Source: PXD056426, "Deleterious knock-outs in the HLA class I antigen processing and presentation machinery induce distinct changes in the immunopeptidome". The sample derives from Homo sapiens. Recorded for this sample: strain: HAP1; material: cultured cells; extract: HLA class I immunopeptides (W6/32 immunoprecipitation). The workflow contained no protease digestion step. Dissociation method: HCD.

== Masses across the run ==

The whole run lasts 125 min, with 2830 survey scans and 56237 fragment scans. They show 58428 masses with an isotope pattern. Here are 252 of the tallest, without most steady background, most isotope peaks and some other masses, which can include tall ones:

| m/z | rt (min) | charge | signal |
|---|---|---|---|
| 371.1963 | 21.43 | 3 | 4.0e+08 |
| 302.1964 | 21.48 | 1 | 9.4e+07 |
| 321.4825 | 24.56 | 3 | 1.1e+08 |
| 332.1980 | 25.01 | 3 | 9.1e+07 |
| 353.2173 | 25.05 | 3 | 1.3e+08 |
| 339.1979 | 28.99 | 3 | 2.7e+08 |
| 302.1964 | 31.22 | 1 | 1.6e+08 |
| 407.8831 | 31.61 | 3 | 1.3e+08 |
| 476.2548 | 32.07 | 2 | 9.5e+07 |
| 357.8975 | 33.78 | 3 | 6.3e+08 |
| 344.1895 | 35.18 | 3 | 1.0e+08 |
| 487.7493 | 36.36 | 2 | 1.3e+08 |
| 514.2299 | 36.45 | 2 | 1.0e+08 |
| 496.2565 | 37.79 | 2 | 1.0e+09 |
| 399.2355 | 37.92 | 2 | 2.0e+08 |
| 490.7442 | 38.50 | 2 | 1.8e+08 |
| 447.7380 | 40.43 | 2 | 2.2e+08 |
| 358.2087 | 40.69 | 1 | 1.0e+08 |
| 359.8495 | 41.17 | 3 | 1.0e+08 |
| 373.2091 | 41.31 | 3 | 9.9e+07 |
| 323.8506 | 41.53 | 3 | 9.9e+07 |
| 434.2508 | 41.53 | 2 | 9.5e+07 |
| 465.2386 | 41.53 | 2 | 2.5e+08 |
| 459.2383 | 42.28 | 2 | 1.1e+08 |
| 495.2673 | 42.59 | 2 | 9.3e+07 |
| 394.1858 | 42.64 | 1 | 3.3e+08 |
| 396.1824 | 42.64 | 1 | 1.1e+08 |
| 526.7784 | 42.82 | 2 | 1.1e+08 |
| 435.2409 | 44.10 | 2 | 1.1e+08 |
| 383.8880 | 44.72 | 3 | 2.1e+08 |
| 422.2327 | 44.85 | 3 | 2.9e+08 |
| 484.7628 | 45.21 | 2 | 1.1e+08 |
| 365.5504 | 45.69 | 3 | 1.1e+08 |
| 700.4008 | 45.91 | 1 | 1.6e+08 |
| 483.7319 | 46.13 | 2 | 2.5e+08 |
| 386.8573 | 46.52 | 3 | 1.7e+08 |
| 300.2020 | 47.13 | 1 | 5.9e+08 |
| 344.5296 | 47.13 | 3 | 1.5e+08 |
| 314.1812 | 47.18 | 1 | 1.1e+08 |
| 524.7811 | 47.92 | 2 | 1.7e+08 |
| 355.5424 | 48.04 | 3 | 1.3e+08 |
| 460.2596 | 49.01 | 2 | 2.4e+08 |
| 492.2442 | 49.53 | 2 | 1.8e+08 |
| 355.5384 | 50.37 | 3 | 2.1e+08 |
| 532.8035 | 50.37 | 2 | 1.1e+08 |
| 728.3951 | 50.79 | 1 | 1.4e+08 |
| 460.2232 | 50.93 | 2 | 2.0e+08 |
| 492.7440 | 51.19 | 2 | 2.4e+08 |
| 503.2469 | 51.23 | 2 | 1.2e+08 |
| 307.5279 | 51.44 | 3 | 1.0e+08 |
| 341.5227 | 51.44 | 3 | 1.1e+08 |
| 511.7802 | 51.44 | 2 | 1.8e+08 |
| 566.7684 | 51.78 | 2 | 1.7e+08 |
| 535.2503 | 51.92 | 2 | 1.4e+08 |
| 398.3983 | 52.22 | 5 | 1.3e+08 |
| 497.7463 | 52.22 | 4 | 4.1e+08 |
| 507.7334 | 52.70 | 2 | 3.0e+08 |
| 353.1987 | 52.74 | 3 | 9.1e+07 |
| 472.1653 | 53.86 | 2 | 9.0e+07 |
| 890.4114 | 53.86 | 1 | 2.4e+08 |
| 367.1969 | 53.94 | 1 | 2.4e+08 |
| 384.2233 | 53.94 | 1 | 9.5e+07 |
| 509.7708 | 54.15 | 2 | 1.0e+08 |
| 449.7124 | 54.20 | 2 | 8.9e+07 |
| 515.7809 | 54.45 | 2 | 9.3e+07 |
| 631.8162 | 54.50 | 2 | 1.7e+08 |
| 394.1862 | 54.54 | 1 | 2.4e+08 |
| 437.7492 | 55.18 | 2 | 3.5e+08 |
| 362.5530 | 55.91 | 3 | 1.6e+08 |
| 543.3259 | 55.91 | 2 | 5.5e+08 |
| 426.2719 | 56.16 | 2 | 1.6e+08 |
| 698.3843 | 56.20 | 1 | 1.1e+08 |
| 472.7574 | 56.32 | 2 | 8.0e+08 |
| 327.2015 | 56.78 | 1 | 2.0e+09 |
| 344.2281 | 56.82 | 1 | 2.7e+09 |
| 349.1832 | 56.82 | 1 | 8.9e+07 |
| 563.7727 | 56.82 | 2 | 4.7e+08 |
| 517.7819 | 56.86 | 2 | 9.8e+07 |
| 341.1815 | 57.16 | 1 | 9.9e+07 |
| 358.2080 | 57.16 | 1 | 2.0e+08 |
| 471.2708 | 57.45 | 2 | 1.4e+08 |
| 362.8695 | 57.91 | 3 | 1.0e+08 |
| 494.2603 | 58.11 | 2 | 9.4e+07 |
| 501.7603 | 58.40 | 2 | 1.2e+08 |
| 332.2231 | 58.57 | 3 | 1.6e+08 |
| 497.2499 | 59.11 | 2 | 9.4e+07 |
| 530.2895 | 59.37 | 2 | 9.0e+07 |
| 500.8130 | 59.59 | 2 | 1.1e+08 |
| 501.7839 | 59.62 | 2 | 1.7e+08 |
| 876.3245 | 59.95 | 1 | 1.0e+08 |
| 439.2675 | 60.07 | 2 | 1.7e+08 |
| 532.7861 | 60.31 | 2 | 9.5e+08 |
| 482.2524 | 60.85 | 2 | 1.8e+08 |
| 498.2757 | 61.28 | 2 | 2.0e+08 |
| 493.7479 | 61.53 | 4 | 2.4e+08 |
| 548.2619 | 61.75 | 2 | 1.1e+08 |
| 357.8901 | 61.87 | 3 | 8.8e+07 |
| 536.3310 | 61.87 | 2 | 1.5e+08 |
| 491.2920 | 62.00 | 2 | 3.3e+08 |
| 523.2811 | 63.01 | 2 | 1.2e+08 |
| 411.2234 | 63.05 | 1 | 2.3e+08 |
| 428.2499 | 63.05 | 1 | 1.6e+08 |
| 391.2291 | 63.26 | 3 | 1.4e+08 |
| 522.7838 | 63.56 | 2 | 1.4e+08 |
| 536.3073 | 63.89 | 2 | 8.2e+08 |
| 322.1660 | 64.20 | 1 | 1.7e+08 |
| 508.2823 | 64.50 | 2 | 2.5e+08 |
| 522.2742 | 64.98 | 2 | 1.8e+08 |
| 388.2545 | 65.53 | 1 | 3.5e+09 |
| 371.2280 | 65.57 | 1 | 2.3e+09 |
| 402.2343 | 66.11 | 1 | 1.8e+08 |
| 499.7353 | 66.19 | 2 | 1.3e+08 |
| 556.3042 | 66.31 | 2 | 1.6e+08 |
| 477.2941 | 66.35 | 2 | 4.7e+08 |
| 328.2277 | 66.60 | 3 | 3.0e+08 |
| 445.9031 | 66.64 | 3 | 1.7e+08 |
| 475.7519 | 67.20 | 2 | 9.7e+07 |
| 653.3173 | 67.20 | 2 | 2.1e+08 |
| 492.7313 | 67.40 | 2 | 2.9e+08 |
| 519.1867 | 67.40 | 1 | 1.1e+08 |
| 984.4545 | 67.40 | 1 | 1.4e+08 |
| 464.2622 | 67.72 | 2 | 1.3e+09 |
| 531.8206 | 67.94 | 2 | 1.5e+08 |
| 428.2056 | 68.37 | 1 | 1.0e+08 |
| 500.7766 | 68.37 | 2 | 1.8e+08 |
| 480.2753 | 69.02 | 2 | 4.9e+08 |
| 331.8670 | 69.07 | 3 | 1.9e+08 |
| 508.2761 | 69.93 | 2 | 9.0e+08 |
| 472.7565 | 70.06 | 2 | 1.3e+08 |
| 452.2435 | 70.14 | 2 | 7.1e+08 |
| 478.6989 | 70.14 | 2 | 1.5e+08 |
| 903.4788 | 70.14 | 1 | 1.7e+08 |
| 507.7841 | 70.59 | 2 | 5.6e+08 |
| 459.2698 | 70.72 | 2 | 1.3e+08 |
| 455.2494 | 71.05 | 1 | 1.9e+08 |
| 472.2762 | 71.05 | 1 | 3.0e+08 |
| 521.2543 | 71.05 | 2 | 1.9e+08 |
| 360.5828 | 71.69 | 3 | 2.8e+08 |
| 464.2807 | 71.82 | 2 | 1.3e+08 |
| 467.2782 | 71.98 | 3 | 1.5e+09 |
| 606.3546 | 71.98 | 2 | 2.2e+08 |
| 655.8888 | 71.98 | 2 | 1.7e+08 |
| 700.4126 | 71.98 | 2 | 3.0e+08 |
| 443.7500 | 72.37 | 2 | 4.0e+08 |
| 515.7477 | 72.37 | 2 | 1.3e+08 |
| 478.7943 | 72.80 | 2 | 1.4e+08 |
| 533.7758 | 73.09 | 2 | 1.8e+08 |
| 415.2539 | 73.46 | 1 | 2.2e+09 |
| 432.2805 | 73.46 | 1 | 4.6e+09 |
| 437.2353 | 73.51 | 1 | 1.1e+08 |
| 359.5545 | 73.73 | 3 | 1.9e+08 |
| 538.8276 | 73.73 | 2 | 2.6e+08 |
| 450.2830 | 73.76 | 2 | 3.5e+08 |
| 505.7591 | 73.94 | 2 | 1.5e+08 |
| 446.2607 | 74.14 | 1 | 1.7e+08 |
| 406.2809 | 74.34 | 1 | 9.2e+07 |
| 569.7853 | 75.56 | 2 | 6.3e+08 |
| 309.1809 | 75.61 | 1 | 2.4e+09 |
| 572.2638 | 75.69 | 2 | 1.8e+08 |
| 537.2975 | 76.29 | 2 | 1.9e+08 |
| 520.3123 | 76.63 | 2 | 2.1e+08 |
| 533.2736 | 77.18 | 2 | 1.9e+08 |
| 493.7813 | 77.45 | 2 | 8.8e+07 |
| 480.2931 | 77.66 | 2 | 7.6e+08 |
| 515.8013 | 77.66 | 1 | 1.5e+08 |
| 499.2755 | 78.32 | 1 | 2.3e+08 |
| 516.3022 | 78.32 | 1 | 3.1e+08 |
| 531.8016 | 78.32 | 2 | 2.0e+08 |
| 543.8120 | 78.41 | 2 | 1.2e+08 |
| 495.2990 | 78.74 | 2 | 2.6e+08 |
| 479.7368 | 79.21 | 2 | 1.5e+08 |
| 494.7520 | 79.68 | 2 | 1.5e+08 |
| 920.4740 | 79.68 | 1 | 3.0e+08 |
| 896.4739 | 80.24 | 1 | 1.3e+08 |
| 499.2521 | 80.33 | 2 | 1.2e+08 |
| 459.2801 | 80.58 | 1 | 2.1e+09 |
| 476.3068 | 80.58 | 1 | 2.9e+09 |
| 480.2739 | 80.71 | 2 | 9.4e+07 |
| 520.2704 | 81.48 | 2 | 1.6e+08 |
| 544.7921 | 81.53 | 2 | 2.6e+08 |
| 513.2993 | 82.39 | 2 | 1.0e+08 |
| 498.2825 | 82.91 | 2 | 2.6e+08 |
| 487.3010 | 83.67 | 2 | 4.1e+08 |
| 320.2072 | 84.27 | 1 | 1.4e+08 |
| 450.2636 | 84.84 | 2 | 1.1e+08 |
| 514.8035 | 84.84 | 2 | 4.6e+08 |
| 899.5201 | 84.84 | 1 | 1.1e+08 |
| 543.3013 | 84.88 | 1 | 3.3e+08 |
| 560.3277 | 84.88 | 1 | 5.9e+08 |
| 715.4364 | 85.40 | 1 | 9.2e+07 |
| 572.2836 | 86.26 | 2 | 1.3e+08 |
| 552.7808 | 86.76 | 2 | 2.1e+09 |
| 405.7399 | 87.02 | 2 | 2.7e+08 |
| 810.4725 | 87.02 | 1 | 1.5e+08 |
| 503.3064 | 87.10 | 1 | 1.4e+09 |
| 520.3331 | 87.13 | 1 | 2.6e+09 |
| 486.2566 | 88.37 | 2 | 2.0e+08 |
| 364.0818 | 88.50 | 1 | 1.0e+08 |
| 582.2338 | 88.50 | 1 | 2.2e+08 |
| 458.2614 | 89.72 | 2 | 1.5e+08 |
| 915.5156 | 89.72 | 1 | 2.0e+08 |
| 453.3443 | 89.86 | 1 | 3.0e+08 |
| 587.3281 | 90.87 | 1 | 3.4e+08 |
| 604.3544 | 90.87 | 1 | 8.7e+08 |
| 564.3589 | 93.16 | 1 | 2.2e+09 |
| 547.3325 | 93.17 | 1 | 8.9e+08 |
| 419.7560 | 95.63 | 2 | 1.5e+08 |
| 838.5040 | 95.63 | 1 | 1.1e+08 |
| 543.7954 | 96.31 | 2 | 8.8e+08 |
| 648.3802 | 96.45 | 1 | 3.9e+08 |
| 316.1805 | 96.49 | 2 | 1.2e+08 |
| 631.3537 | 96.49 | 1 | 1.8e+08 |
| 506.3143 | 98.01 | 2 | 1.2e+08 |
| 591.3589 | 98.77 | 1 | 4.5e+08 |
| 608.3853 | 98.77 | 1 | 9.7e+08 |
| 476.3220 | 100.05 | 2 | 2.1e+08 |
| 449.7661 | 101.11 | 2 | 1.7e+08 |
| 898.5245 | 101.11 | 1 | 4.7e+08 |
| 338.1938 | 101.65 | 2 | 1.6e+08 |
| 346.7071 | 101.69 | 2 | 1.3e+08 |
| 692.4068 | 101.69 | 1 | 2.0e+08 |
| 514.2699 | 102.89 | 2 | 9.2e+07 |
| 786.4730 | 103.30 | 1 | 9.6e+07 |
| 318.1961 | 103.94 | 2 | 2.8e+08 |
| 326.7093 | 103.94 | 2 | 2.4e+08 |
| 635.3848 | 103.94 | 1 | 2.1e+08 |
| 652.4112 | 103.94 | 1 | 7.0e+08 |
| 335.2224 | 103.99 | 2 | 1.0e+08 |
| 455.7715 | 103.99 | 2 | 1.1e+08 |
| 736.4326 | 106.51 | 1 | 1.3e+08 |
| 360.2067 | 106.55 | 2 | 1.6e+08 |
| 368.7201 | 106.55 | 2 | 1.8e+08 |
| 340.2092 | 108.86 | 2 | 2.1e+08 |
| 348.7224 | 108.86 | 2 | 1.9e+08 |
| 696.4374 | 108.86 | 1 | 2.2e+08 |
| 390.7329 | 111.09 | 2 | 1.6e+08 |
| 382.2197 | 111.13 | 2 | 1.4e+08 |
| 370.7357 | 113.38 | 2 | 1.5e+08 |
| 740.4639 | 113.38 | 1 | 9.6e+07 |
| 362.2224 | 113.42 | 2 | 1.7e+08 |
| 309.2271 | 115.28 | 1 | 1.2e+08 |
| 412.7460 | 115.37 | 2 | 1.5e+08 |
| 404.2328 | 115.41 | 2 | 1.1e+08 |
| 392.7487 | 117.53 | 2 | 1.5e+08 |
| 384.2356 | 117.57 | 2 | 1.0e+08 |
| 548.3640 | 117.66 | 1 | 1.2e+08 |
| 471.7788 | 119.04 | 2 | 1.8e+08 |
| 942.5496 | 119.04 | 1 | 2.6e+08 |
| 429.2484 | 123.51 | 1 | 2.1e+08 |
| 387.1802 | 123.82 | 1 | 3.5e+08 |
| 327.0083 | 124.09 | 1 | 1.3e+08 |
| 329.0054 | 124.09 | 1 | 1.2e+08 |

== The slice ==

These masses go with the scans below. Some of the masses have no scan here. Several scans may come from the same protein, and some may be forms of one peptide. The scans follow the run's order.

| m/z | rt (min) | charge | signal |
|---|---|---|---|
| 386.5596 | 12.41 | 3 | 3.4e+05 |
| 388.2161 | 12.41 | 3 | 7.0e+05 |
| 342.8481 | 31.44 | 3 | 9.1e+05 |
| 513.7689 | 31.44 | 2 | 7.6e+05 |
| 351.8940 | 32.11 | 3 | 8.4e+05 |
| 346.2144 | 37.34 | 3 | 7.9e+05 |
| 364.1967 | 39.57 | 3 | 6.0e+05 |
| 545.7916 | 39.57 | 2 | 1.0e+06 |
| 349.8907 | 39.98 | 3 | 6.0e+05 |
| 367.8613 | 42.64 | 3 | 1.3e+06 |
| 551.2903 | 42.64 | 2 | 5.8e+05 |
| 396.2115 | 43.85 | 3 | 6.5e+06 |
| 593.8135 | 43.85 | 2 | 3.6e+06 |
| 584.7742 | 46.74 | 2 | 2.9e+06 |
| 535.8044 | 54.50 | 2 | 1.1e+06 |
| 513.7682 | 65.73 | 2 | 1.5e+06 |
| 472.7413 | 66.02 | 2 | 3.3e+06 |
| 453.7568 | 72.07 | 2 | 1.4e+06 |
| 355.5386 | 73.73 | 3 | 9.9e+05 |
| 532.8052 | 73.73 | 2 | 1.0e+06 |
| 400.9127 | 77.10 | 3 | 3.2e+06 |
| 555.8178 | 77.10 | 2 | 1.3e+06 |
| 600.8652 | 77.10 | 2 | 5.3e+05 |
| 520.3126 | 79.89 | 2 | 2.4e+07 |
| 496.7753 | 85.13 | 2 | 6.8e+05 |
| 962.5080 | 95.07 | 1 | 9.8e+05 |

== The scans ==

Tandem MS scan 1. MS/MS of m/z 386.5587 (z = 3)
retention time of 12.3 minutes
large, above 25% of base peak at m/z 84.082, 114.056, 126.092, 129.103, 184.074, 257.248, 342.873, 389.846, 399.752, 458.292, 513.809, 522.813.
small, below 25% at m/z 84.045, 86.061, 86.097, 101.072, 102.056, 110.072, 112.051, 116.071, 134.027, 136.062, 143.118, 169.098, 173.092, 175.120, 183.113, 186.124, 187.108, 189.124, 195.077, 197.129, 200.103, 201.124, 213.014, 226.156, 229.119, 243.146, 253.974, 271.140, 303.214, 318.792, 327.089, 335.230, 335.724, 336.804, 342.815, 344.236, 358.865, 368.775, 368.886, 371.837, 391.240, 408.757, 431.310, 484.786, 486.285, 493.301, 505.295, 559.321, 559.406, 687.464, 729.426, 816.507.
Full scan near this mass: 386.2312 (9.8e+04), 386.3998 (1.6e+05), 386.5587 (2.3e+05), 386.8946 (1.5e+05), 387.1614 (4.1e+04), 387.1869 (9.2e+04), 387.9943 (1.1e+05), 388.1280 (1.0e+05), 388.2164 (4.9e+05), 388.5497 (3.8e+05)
Fragment matches: 84.045 imm E-H2O; 84.082 imm K-NH3; 86.061 a1; 101.072 imm Q; 102.056 imm E; 114.056 b1; 175.120 y1; 303.214 y2; 335.724 y5-NH3^2+; 344.236 y5^2+; 399.752 y6-H2O^2+; 408.757 y6^2+; 431.310 y3; 458.292 y7^2+; 513.809 y8-H2O^2+; 522.813 y8^2+; 559.406 y4; 687.464 y5; 816.507 y6
Peptide: (+42.01)-AEVEQKKKR, probability 99%

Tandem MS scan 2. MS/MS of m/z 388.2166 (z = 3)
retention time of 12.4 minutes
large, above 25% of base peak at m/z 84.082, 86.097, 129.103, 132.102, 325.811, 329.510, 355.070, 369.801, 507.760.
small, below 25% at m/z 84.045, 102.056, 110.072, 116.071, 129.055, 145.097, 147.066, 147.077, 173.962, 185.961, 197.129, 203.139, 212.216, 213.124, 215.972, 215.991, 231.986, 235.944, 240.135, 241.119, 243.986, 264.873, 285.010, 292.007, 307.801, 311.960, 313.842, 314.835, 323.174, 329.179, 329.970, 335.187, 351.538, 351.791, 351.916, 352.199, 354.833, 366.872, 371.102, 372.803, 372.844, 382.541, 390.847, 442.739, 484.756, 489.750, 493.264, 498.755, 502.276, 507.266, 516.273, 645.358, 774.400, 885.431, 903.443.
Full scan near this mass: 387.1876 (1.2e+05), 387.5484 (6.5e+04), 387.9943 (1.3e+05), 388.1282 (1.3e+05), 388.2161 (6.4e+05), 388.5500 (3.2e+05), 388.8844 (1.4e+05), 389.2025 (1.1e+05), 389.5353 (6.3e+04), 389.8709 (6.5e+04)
Fragment matches: 84.045 imm E-H2O; 84.082 imm K-NH3; 86.097 imm L/I; 102.056 imm E; 132.102 y1; 203.139 y2; 240.135 b2-H2O; 241.119 b2-NH3; 382.541 precursor-NH3^3+; 507.266 b9-H2O^2+; 507.760 b9-NH3^2+; 516.273 b9^2+
Peptide: KEEKEKSTAL, probability 60%

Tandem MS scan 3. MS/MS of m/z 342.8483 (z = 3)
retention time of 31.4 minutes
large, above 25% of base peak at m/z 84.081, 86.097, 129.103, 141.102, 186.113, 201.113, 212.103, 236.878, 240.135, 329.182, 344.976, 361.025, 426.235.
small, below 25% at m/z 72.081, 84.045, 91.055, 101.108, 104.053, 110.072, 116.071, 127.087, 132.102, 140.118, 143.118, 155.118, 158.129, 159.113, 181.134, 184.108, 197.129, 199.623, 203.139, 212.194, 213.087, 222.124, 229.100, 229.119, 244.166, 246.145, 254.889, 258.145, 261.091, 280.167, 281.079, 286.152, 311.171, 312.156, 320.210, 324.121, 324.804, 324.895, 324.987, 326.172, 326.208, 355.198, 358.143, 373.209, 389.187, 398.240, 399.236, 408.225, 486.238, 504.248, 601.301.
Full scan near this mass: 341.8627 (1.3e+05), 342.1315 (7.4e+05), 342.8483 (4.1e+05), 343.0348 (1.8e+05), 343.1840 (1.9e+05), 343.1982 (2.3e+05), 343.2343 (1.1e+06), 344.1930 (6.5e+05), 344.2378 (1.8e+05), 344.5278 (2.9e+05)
Fragment matches: 84.045 imm E-H2O; 84.081 imm K-NH3; 101.108 a1; 104.053 imm M; 116.071 y1; 240.135 b2-H2O; 244.166 y2; 258.145 b2; 311.171 b3-H2O; 312.156 b3-NH3; 329.182 b3; 355.198 y3-H2O; 358.143 internal-PME; 373.209 y3; 389.187 internal-MEK; 398.240 a4; 408.225 b4-H2O; 426.235 b4; 486.238 y4-H2O; 504.248 y4; 601.301 y5
Peptide: KEAPPMEKP, probability 99%

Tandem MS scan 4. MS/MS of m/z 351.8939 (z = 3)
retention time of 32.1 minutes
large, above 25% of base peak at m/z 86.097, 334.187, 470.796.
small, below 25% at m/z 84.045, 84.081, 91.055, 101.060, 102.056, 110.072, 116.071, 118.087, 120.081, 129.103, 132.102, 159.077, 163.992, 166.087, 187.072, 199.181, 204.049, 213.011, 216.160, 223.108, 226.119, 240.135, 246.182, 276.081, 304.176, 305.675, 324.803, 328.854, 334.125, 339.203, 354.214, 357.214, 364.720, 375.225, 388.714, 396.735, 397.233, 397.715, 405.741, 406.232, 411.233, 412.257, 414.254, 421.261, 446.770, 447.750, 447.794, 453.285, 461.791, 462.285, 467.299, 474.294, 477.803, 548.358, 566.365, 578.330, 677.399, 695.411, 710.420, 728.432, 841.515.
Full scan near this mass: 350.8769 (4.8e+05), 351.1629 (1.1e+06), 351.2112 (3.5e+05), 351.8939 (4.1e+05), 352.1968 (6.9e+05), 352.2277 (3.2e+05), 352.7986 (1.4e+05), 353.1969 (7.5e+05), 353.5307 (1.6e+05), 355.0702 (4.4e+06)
Fragment matches: 84.045 imm E-H2O; 84.081 imm K-NH3; 86.097 imm L/I; 102.056 imm E; 118.087 y1; 339.203 b6-H2O^2+; 354.214 internal-QPK; 412.257 b7^2+; 421.261 y7^2+; 467.299 internal-LQPK; 477.803 y8^2+; 548.358 b5-H2O; 566.365 b5; 677.399 b6-H2O; 695.411 b6; 841.515 y7
Peptide: VLQPKEKIV, probability 90%

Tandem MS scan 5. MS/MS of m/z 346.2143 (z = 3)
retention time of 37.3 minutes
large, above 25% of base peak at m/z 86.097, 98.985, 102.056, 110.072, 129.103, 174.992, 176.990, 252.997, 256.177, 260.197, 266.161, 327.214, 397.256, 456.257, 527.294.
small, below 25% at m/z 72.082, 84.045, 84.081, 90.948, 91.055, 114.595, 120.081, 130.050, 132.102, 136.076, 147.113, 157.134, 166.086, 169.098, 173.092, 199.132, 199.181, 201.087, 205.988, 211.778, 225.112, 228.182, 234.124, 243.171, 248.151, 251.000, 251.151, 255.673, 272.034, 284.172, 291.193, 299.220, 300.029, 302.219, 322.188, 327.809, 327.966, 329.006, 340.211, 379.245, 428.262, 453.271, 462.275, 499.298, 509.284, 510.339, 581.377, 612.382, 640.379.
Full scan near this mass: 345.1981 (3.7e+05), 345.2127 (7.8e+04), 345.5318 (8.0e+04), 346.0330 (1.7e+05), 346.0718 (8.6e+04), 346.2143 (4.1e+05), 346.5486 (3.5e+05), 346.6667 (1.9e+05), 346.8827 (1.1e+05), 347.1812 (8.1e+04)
Fragment matches: 72.082 imm V; 84.045 imm E-H2O; 84.081 imm K-NH3; 86.097 imm L/I; 102.056 imm E; 110.072 imm H; 132.102 y1; 173.092 internal-AE-CO; 199.132 y3^2+; 201.087 internal-AE; 228.182 a2; 243.171 y2-NH3; 251.151 internal-LH; 255.673 y4^2+; 256.177 b2; 260.197 y2; 266.161 internal-HK; 291.193 y5^2+; 299.220 a3; 322.188 internal-ALH; 327.214 b3; 340.211 precursor-H2O^3+; 379.245 y3-H2O; 397.256 y3; 428.262 a4; 453.271 b8^2+; 456.257 b4; 499.298 a5; 509.284 b5-H2O; 510.339 y4; 527.294 b5; 581.377 y5; 612.382 a6; 640.379 b6
Peptide: RVAEALHKL, probability 99%

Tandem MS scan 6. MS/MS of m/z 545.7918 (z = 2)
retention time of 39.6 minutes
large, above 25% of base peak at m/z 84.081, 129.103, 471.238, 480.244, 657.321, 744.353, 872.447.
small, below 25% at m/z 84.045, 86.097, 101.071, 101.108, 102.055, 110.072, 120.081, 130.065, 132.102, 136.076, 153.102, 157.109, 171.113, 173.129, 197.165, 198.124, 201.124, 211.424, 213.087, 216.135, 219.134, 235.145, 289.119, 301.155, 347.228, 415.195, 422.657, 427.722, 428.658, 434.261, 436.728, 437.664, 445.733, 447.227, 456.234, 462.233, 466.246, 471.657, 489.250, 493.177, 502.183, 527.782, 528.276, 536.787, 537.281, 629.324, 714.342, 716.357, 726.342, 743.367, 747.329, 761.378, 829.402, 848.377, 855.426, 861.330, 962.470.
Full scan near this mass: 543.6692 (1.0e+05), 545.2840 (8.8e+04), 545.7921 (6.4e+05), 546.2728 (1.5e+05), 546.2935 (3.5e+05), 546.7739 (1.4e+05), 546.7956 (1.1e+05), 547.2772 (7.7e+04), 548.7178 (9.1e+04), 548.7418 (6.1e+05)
Fragment matches: 84.045 imm E-H2O; 84.081 imm K-NH3; 86.097 imm L/I; 101.108 imm K; 102.055 imm E; 132.102 y1; 198.124 internal-SK-H2O; 201.124 y2-H2O; 216.135 internal-SK; 219.134 y2; 347.228 y3; 415.195 b3; 427.722 b7-H2O^2+; 434.261 y4; 436.728 b7^2+; 471.238 b8-H2O^2+; 480.244 b8^2+; 536.787 precursor-H2O^2+; 537.281 precursor-NH3^2+; 629.324 a5; 657.321 b5; 716.357 a6; 726.342 b6-H2O; 744.353 b6; 855.426 b7-NH3; 872.447 b7
Peptide: REEELSKSL, probability 99%

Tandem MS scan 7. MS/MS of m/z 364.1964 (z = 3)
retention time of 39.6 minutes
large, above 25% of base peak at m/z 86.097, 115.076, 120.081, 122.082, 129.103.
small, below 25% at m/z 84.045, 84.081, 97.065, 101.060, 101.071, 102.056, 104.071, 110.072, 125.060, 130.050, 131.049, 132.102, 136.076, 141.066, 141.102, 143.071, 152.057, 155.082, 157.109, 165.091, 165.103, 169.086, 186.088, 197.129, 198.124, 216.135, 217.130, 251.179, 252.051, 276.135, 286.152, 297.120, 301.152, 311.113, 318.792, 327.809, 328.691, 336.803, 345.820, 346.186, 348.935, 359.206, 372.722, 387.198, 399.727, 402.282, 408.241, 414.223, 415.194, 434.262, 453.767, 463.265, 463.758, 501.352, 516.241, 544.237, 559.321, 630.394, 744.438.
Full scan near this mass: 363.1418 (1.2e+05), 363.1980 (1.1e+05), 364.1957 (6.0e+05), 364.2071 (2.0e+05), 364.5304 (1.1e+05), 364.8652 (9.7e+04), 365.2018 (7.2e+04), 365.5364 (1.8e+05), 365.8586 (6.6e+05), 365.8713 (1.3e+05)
Same neutral mass as scan 6, at another charge and at about the same time. Recurring here: that scan's b3, y1 and y4.
Fragment matches: 84.045 imm E-H2O; 84.081 imm K-NH3; 86.097 imm L/I; 102.056 imm E; 132.102 y1; 286.152 b2; 387.198 a3; 415.194 b3; 434.262 y4; 516.241 a4; 544.237 b4
Peptide: REEELSKSL, probability 99%

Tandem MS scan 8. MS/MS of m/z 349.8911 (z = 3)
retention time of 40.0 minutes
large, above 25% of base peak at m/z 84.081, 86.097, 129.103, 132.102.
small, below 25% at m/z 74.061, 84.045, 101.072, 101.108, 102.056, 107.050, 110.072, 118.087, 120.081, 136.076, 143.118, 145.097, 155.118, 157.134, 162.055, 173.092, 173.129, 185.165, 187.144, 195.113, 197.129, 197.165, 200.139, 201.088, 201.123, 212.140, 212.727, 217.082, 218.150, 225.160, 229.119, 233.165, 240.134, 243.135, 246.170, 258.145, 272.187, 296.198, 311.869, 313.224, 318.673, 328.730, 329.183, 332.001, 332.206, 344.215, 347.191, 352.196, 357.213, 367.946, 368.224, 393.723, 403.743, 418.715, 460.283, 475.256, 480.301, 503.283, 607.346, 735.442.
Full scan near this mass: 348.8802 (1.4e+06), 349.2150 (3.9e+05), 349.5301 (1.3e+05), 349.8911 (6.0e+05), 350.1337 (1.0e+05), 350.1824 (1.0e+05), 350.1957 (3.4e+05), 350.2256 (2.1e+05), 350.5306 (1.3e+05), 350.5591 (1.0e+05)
Fragment matches: 84.045 imm E-H2O; 84.081 imm K-NH3; 86.097 imm L/I; 101.108 a1; 102.056 imm E; 120.081 imm F; 200.139 y2-H2O; 201.123 y2-NH3; 218.150 y2; 225.160 b2-NH3; 296.198 b3-NH3; 313.224 b3; 329.183 y3-H2O; 344.215 precursor-NH3^3+; 347.191 y3; 368.224 y6^2+; 403.743 y7^2+; 607.346 y5; 735.442 y6
Peptide: KLAKFIEKA, probability 99%

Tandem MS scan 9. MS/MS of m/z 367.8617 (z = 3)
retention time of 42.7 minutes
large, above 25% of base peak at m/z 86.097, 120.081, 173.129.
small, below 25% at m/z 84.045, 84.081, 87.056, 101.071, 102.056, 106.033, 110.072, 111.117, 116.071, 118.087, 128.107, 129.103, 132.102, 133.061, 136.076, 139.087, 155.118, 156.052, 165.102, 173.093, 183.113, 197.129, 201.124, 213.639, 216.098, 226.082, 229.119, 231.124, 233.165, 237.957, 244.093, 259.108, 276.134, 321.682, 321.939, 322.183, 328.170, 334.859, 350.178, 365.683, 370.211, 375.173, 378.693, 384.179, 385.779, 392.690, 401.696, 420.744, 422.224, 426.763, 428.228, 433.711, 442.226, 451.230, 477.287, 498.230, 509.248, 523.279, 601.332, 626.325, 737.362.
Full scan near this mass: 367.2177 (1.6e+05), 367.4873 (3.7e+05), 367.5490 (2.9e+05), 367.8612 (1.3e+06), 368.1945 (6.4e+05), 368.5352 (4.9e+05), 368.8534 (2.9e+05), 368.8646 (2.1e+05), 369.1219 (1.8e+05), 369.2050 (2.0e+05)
Fragment matches: 84.045 imm E-H2O; 84.081 imm K-NH3; 86.097 imm L/I; 87.056 imm N; 101.071 imm Q; 102.056 imm E; 110.072 imm H; 118.087 y1; 120.081 imm F; 173.129 a2; 183.113 b2-H2O; 201.124 b2; 216.098 internal-NE-CO; 226.082 internal-NE-H2O; 229.119 y2-H2O; 244.093 internal-NE; 276.134 internal-FQ; 428.228 b7^2+; 442.226 y7-H2O^2+; 451.230 y7^2+; 498.230 y4; 509.248 internal-KHNE; 626.325 y5; 737.362 y6-NH3
Peptide: SLFQKHNEV, probability 99%

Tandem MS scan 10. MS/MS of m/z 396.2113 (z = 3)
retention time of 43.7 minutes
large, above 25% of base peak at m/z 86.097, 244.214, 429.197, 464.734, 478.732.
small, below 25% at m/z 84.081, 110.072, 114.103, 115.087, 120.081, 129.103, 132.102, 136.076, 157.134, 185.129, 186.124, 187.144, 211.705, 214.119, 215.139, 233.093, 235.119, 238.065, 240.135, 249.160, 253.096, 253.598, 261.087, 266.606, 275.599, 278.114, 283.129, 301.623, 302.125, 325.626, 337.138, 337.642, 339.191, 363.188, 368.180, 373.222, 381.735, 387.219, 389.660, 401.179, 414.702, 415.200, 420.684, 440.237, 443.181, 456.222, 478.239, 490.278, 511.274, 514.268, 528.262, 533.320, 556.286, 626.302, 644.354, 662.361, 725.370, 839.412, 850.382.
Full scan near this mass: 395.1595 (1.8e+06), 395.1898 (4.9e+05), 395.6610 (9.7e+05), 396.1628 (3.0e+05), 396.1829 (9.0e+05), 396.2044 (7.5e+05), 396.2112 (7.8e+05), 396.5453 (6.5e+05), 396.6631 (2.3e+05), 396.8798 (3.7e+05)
Fragment matches: 86.097 imm L/I; 132.102 y1; 401.179 b3; 420.684 b7-NH3^2+; 429.197 b7^2+; 478.732 b8^2+; 528.262 b9^2+
Peptide: REDERGNVVL, probability 90%

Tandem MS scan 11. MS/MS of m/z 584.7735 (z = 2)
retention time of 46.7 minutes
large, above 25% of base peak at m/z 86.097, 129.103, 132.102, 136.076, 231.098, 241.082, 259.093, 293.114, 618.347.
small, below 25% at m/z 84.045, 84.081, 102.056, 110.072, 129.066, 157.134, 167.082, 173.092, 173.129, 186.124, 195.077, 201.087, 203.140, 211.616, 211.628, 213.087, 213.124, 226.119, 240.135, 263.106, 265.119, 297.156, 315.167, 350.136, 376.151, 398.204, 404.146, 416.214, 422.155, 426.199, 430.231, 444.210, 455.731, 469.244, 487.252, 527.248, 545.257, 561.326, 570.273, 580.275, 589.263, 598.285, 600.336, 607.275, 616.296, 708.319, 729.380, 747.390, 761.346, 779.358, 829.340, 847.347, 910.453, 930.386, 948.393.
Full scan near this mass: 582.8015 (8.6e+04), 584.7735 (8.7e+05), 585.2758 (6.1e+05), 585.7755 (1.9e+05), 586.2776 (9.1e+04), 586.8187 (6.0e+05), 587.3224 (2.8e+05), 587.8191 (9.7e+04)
Fragment matches: 84.045 imm E-H2O; 84.081 imm K-NH3; 86.097 imm L/I; 102.056 a1; 132.102 y1; 136.076 imm Y; 173.092 internal-TA; 186.124 internal-GK; 203.140 y2; 231.098 a2; 241.082 b2-H2O; 259.093 b2; 265.119 internal-EY-CO; 293.114 internal-EY; 297.156 internal-EGK-H2O; 315.167 internal-EGK; 350.136 internal-YEG; 404.146 b3-H2O; 416.214 internal-GKET; 422.155 b3; 430.231 internal-KETA; 444.210 internal-EGKE; 455.731 y8^2+; 561.326 y5; 600.336 y6-H2O; 618.347 y6; 729.380 y7-H2O; 747.390 y7; 847.347 b7-H2O; 910.453 y8; 948.393 b8-H2O
Peptide: EEYEGKETAL, probability 99%

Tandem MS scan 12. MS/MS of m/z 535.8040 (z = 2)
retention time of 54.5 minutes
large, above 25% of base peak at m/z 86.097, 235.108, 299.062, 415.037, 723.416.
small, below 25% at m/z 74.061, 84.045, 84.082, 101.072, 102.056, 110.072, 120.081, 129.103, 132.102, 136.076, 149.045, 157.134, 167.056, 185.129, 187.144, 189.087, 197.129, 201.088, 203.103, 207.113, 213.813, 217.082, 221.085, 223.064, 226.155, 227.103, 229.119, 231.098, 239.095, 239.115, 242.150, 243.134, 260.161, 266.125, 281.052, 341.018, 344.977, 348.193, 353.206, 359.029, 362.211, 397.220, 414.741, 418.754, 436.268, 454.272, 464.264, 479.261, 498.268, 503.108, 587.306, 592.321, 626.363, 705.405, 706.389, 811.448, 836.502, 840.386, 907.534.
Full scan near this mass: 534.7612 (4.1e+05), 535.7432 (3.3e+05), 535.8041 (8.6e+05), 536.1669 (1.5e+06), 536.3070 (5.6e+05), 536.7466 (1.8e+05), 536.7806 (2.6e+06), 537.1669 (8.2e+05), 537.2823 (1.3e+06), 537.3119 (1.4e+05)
Fragment matches: no assignments
Peptide: no confident match

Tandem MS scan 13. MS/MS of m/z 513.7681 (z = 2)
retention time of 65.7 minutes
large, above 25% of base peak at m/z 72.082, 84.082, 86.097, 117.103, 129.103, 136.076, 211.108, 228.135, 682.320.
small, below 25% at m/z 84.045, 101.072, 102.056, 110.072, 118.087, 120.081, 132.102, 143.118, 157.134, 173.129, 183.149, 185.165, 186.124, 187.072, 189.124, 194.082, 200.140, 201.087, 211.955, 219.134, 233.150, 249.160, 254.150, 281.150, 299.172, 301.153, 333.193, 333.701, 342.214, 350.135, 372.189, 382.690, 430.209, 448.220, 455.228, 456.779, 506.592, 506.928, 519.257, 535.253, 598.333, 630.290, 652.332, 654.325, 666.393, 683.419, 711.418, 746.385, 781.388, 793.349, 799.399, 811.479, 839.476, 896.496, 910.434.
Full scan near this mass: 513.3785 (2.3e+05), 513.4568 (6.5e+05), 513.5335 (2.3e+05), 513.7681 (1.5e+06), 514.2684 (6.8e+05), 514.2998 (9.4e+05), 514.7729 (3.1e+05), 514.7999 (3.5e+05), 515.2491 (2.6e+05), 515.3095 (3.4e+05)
Fragment matches: 72.082 imm V; 84.045 imm Q-NH3; 84.082 imm K-NH3; 101.072 imm Q; 118.087 y1; 120.081 imm F; 136.076 imm Y; 200.140 a2; 211.108 b2-NH3; 228.135 b2; 281.150 y2; 301.153 internal-GKD; 333.193 internal-FGK; 350.135 internal-DAY; 372.189 internal-GKDA; 448.220 internal-FGKD; 455.228 b8^2+; 652.332 y6; 746.385 b7; 781.388 y7-H2O; 799.399 y7; 910.434 y8-NH3
Peptide: VQFGKDAYV, probability 98%

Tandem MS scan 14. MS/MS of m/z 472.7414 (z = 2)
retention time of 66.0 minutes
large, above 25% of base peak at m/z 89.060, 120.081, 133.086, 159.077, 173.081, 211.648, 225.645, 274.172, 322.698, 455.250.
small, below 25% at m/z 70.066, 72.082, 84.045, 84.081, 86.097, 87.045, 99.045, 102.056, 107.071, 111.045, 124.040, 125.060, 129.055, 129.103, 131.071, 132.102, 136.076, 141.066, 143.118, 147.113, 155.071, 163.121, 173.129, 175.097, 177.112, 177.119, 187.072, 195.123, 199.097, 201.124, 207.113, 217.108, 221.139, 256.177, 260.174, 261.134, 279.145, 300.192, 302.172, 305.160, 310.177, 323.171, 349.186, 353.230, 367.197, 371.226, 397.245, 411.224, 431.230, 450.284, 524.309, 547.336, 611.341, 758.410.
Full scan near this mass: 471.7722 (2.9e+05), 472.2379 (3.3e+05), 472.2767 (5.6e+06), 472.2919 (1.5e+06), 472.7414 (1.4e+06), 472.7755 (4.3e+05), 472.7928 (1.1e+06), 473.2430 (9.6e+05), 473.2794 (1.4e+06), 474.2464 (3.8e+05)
Fragment matches: 84.045 imm E-H2O; 84.081 imm K-NH3; 86.097 imm L/I; 102.056 imm E; 120.081 imm F; 129.103 y1-H2O; 136.076 imm Y; 147.113 y1; 159.077 a2; 187.072 b2; 310.177 y2; 411.224 y3; 524.309 y4; 611.341 y5; 758.410 y6
Peptide: GEFSITYK, probability 99%

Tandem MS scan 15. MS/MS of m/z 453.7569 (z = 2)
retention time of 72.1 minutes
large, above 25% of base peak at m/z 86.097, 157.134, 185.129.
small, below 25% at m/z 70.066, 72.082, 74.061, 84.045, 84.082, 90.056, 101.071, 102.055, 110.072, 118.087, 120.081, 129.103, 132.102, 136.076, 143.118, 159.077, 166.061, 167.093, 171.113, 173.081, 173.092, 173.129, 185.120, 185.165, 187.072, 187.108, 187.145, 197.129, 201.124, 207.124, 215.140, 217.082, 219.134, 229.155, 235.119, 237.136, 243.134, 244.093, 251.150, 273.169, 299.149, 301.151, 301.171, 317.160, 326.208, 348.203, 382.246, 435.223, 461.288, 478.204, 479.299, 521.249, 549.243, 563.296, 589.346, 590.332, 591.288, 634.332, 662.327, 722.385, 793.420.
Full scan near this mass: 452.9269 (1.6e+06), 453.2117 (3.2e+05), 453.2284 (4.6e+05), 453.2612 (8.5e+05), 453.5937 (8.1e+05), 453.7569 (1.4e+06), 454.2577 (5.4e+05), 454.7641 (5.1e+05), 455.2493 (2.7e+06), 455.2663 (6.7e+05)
Fragment matches: 70.066 imm P; 84.045 imm Q-NH3; 86.097 imm L/I; 101.071 imm Q; 110.072 imm H; 132.102 y1; 157.134 a2; 159.077 internal-AD-CO; 185.129 b2; 187.072 internal-AD; 207.124 internal-PH-CO; 235.119 internal-PH; 244.093 internal-DQ; 251.150 internal-HL; 348.203 internal-PHL; 382.246 y3; 461.288 y4-H2O; 478.204 internal-DQPH; 479.299 y4; 590.332 y5-NH3; 634.332 a6; 662.327 b6; 722.385 y6; 793.420 y7
Peptide: LADQPHLL, probability 95%

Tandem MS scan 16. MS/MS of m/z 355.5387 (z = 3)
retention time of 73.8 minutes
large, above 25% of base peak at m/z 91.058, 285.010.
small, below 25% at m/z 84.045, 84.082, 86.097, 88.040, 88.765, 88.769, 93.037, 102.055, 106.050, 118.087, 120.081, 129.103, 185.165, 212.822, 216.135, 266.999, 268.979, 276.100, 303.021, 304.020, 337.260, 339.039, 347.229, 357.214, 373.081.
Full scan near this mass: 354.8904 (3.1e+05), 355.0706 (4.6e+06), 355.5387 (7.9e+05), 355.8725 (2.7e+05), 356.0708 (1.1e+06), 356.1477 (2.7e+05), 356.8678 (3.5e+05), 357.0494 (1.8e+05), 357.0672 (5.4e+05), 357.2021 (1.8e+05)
Fragment matches: 84.045 imm E-H2O; 84.082 imm K-NH3; 86.097 imm L/I; 88.040 imm D; 102.055 imm E; 120.081 imm F; 347.229 y3; 357.214 b3
Peptide: KEVFDVSKL, probability 90%

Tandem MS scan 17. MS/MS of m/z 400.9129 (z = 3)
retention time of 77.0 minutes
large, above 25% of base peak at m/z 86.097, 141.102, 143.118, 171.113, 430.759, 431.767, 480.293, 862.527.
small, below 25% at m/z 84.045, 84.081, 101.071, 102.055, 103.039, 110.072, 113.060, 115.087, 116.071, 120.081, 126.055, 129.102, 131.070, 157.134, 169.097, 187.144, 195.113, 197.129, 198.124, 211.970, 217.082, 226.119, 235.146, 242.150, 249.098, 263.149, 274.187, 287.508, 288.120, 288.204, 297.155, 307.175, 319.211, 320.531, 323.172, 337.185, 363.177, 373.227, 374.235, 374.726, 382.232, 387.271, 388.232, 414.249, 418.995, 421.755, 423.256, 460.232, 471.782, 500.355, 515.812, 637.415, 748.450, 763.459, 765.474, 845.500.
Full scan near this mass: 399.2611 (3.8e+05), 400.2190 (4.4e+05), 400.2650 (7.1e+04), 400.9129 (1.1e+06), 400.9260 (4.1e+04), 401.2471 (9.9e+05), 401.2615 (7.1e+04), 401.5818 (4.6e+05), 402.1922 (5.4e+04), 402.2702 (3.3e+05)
Fragment matches: 84.045 imm Q-NH3; 86.097 imm L/I; 101.071 imm Q; 110.072 imm H; 141.102 internal-AP-CO; 143.118 a2; 169.097 internal-AP; 171.113 b2; 195.113 internal-PP; 198.124 internal-PQ-CO; 226.119 internal-PQ; 242.150 b3; 274.187 y2; 319.211 y5^2+; 320.531 y8^3+; 323.172 internal-PPQ; 363.177 internal-PQH; 374.726 y6-NH3^2+; 387.271 y3; 423.256 y7-NH3^2+; 431.767 y7^2+; 460.232 internal-PPQH; 471.782 y8-NH3^2+; 480.293 y8^2+; 500.355 y4; 515.812 y9^2+; 637.415 y5; 748.450 y6-NH3; 765.474 y6; 845.500 y7-NH3; 862.527 y7
Peptide: GLAPPQHLIRV, probability 99%

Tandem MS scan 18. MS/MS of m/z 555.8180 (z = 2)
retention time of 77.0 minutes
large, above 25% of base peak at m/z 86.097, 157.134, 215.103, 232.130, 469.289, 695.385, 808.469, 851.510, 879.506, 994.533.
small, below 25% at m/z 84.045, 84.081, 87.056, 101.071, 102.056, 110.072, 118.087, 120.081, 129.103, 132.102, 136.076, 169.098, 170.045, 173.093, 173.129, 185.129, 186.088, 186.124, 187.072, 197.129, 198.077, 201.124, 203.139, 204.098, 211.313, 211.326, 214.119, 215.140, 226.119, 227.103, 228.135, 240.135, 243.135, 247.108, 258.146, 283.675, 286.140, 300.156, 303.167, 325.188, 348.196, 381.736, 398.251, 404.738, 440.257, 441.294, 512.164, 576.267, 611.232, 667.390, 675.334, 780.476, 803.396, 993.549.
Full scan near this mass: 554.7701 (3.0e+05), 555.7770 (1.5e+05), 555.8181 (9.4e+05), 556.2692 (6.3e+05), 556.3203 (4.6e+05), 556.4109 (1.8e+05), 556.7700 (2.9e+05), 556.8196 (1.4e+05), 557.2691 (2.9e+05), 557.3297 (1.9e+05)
Fragment matches: 84.045 imm E-H2O; 86.097 imm L/I; 87.056 imm N; 101.071 imm Q; 102.056 imm E; 118.087 y1; 157.134 internal-LA-CO; 169.098 internal-AP; 185.129 internal-LA; 186.088 internal-AN; 214.119 y2-H2O; 215.103 y2-NH3; 215.140 internal-EL-CO; 227.103 internal-PE; 232.130 y2; 243.135 internal-EL; 283.675 b5^2+; 286.140 y3-NH3; 303.167 y3; 348.196 b6^2+; 398.251 b3; 404.738 b7^2+; 440.257 b8^2+; 441.294 a4; 469.289 b4; 667.390 a6; 695.385 b6; 780.476 a7; 808.469 b7; 851.510 a8; 879.506 b8; 993.549 b9
Peptide: RLQAPELANV, probability 99%

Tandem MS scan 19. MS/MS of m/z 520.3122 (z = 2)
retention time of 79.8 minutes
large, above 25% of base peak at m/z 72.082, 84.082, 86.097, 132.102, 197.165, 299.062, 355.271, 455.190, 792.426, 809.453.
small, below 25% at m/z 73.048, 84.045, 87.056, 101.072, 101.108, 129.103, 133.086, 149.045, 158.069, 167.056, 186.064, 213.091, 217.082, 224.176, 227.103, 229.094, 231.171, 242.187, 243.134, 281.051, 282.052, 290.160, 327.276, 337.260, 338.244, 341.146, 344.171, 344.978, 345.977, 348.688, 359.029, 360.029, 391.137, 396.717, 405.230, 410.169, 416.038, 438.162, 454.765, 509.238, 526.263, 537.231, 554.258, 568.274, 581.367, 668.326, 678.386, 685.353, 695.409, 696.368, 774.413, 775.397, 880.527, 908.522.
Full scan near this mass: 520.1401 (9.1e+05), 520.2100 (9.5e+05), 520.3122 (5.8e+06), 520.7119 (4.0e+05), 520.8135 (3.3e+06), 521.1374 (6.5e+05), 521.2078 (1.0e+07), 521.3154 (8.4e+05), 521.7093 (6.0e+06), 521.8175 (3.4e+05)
Fragment matches: 72.082 imm V; 84.045 imm E-H2O; 84.082 imm K-NH3; 86.097 imm L/I; 87.056 imm N; 101.108 a1; 132.102 y1; 224.176 b2-H2O; 227.103 internal-PE; 229.094 internal-NN; 231.171 y2; 242.187 b2; 327.276 a3; 337.260 b3-H2O; 338.244 b3-NH3; 341.146 internal-PEN; 355.271 b3; 396.717 b7-NH3^2+; 405.230 b7^2+; 454.765 b8^2+; 455.190 internal-PENN; 554.258 internal-PENNV; 581.367 b5; 668.326 y6-NH3; 678.386 b6-NH3; 685.353 y6; 695.409 b6; 792.426 b7-NH3; 809.453 b7; 880.527 a8; 908.522 b8
Peptide: KLLPENNVL, probability 99%

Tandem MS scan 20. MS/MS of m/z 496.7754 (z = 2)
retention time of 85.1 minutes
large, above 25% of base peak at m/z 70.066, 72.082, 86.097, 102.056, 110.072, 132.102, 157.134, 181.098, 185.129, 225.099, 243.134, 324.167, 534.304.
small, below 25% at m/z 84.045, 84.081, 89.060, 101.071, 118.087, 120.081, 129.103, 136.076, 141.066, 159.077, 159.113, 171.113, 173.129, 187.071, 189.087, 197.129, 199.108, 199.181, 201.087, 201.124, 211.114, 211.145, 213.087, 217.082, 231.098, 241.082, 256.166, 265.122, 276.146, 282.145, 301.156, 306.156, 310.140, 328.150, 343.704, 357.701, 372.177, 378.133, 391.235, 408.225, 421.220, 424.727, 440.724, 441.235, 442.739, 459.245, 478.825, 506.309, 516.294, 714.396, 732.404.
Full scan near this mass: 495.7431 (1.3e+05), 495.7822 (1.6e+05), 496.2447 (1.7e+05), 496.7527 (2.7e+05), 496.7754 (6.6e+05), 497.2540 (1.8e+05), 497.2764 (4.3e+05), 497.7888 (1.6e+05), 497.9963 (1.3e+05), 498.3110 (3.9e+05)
Fragment matches: 70.066 imm P; 72.082 imm V; 84.045 imm E-H2O; 86.097 imm L/I; 102.056 imm E; 110.072 imm H; 132.102 y1; 171.113 internal-PT-CO; 181.098 internal-PT-H2O; 197.129 internal-VP; 199.108 internal-PT; 211.114 b4^2+; 211.145 internal-PL; 213.087 internal-TE-H2O; 225.099 b2; 231.098 internal-TE; 243.134 y2-H2O; 306.156 b3-H2O; 310.140 internal-PTE-H2O; 324.167 b3; 328.150 internal-PTE; 357.701 b7-H2O^2+; 421.220 b4; 441.235 y4-H2O; 459.245 y4; 506.309 a5; 516.294 b5-H2O; 534.304 b5; 714.396 b7-H2O; 732.404 b7
Peptide: HSVPLPTEL, probability 99%

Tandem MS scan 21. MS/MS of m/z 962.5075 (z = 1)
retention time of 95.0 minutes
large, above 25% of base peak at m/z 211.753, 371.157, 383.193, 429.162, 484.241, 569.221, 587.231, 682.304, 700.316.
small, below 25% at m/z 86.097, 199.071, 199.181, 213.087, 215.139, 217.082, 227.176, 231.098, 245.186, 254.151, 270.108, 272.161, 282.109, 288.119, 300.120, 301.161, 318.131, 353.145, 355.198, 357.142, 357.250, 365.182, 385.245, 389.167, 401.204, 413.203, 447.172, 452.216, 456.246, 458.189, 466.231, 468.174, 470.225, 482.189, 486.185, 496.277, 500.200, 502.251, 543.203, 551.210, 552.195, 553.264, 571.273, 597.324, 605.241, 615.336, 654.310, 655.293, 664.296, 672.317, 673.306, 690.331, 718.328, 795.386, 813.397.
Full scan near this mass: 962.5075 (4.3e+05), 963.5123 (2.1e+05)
Fragment matches: 86.097 imm L/I; 217.082 b2; 227.176 y2-H2O; 245.186 y2; 254.151 internal-GTL-H2O; 270.108 internal-TEG-H2O; 272.161 internal-GTL; 288.119 internal-TEG; 318.131 b3; 385.245 internal-GTLI; 389.167 internal-TEGT; 401.204 internal-EGTL; 429.162 b4-H2O; 447.172 b4; 486.185 b5-H2O; 587.231 b6-H2O; 605.241 b6; 690.331 a7; 700.316 b7-H2O; 718.328 b7; 813.397 b8-H2O
Peptide: SETEGTLIL, probability 90% or DTTALESLI, probability 5%

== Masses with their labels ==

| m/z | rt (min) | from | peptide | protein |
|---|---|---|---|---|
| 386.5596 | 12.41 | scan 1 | (+42.01)-AEVEQKKKR | RPS15 |
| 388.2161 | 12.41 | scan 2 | KEEKEKSTAL (uncertain) | TTF2, if the peptide is right |
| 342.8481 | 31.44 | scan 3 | KEAPPMEKP | RPS15 |
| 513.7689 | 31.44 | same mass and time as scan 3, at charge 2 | KEAPPMEKP | RPS15 |
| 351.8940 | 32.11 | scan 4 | VLQPKEKIV | ASPM |
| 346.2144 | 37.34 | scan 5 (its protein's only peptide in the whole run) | RVAEALHKL | KIAA1191 (rests on one peptide) |
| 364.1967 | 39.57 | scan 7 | REEELSKSL | ZNF106 |
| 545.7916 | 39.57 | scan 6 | REEELSKSL | ZNF106 |
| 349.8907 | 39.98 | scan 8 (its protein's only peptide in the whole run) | KLAKFIEKA | PCBD2 (rests on one peptide) |
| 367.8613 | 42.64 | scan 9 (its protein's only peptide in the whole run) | SLFQKHNEV | PAQR8 (rests on one peptide) |
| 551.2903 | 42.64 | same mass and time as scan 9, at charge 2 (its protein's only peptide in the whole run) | SLFQKHNEV | PAQR8 (rests on one peptide) |
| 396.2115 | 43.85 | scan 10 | REDERGNVVL | KIF7 |
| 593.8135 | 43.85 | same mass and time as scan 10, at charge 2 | REDERGNVVL | KIF7 |
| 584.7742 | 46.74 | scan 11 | EEYEGKETAL | CSTF3 |
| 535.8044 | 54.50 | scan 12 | not assigned | - |
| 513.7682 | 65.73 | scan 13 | VQFGKDAYV | APOOL |
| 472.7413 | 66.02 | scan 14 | GEFSITYK | RPS15 |
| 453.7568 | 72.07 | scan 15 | LADQPHLL | UBR5 |
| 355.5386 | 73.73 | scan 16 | KEVFDVSKL | DDX10 |
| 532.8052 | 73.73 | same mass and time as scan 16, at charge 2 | KEVFDVSKL | DDX10 |
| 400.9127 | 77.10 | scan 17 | GLAPPQHLIRV | TP53 |
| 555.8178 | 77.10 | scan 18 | RLQAPELANV | PPRC1 |
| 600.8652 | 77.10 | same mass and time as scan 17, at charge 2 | GLAPPQHLIRV | TP53 |
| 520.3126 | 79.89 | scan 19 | KLLPENNVL | TP53 |
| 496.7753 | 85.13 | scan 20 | HSVPLPTEL | APOOL |
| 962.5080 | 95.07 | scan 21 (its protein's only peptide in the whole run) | SETEGTLIL | ZMPSTE24 (rests on one peptide) |

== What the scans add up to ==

- Scans 1, 3 and 14: 3 peptides of Small ribosomal subunit protein uS19 (RPS15, P62841). These scans cover residues 2-10, 65-73 and 117-124 of its 145 residues.
- Scans 13 and 20: 2 peptides of MICOS complex subunit MIC27 (APOOL, Q6UXV4). These scans cover residues 94-102 and 219-227 of its 268 residues.
- Scans 17 and 19: 2 peptides of Cellular tumor antigen p53 (TP53, P04637). These scans cover residues 24-32 and 187-197 of its 393 residues.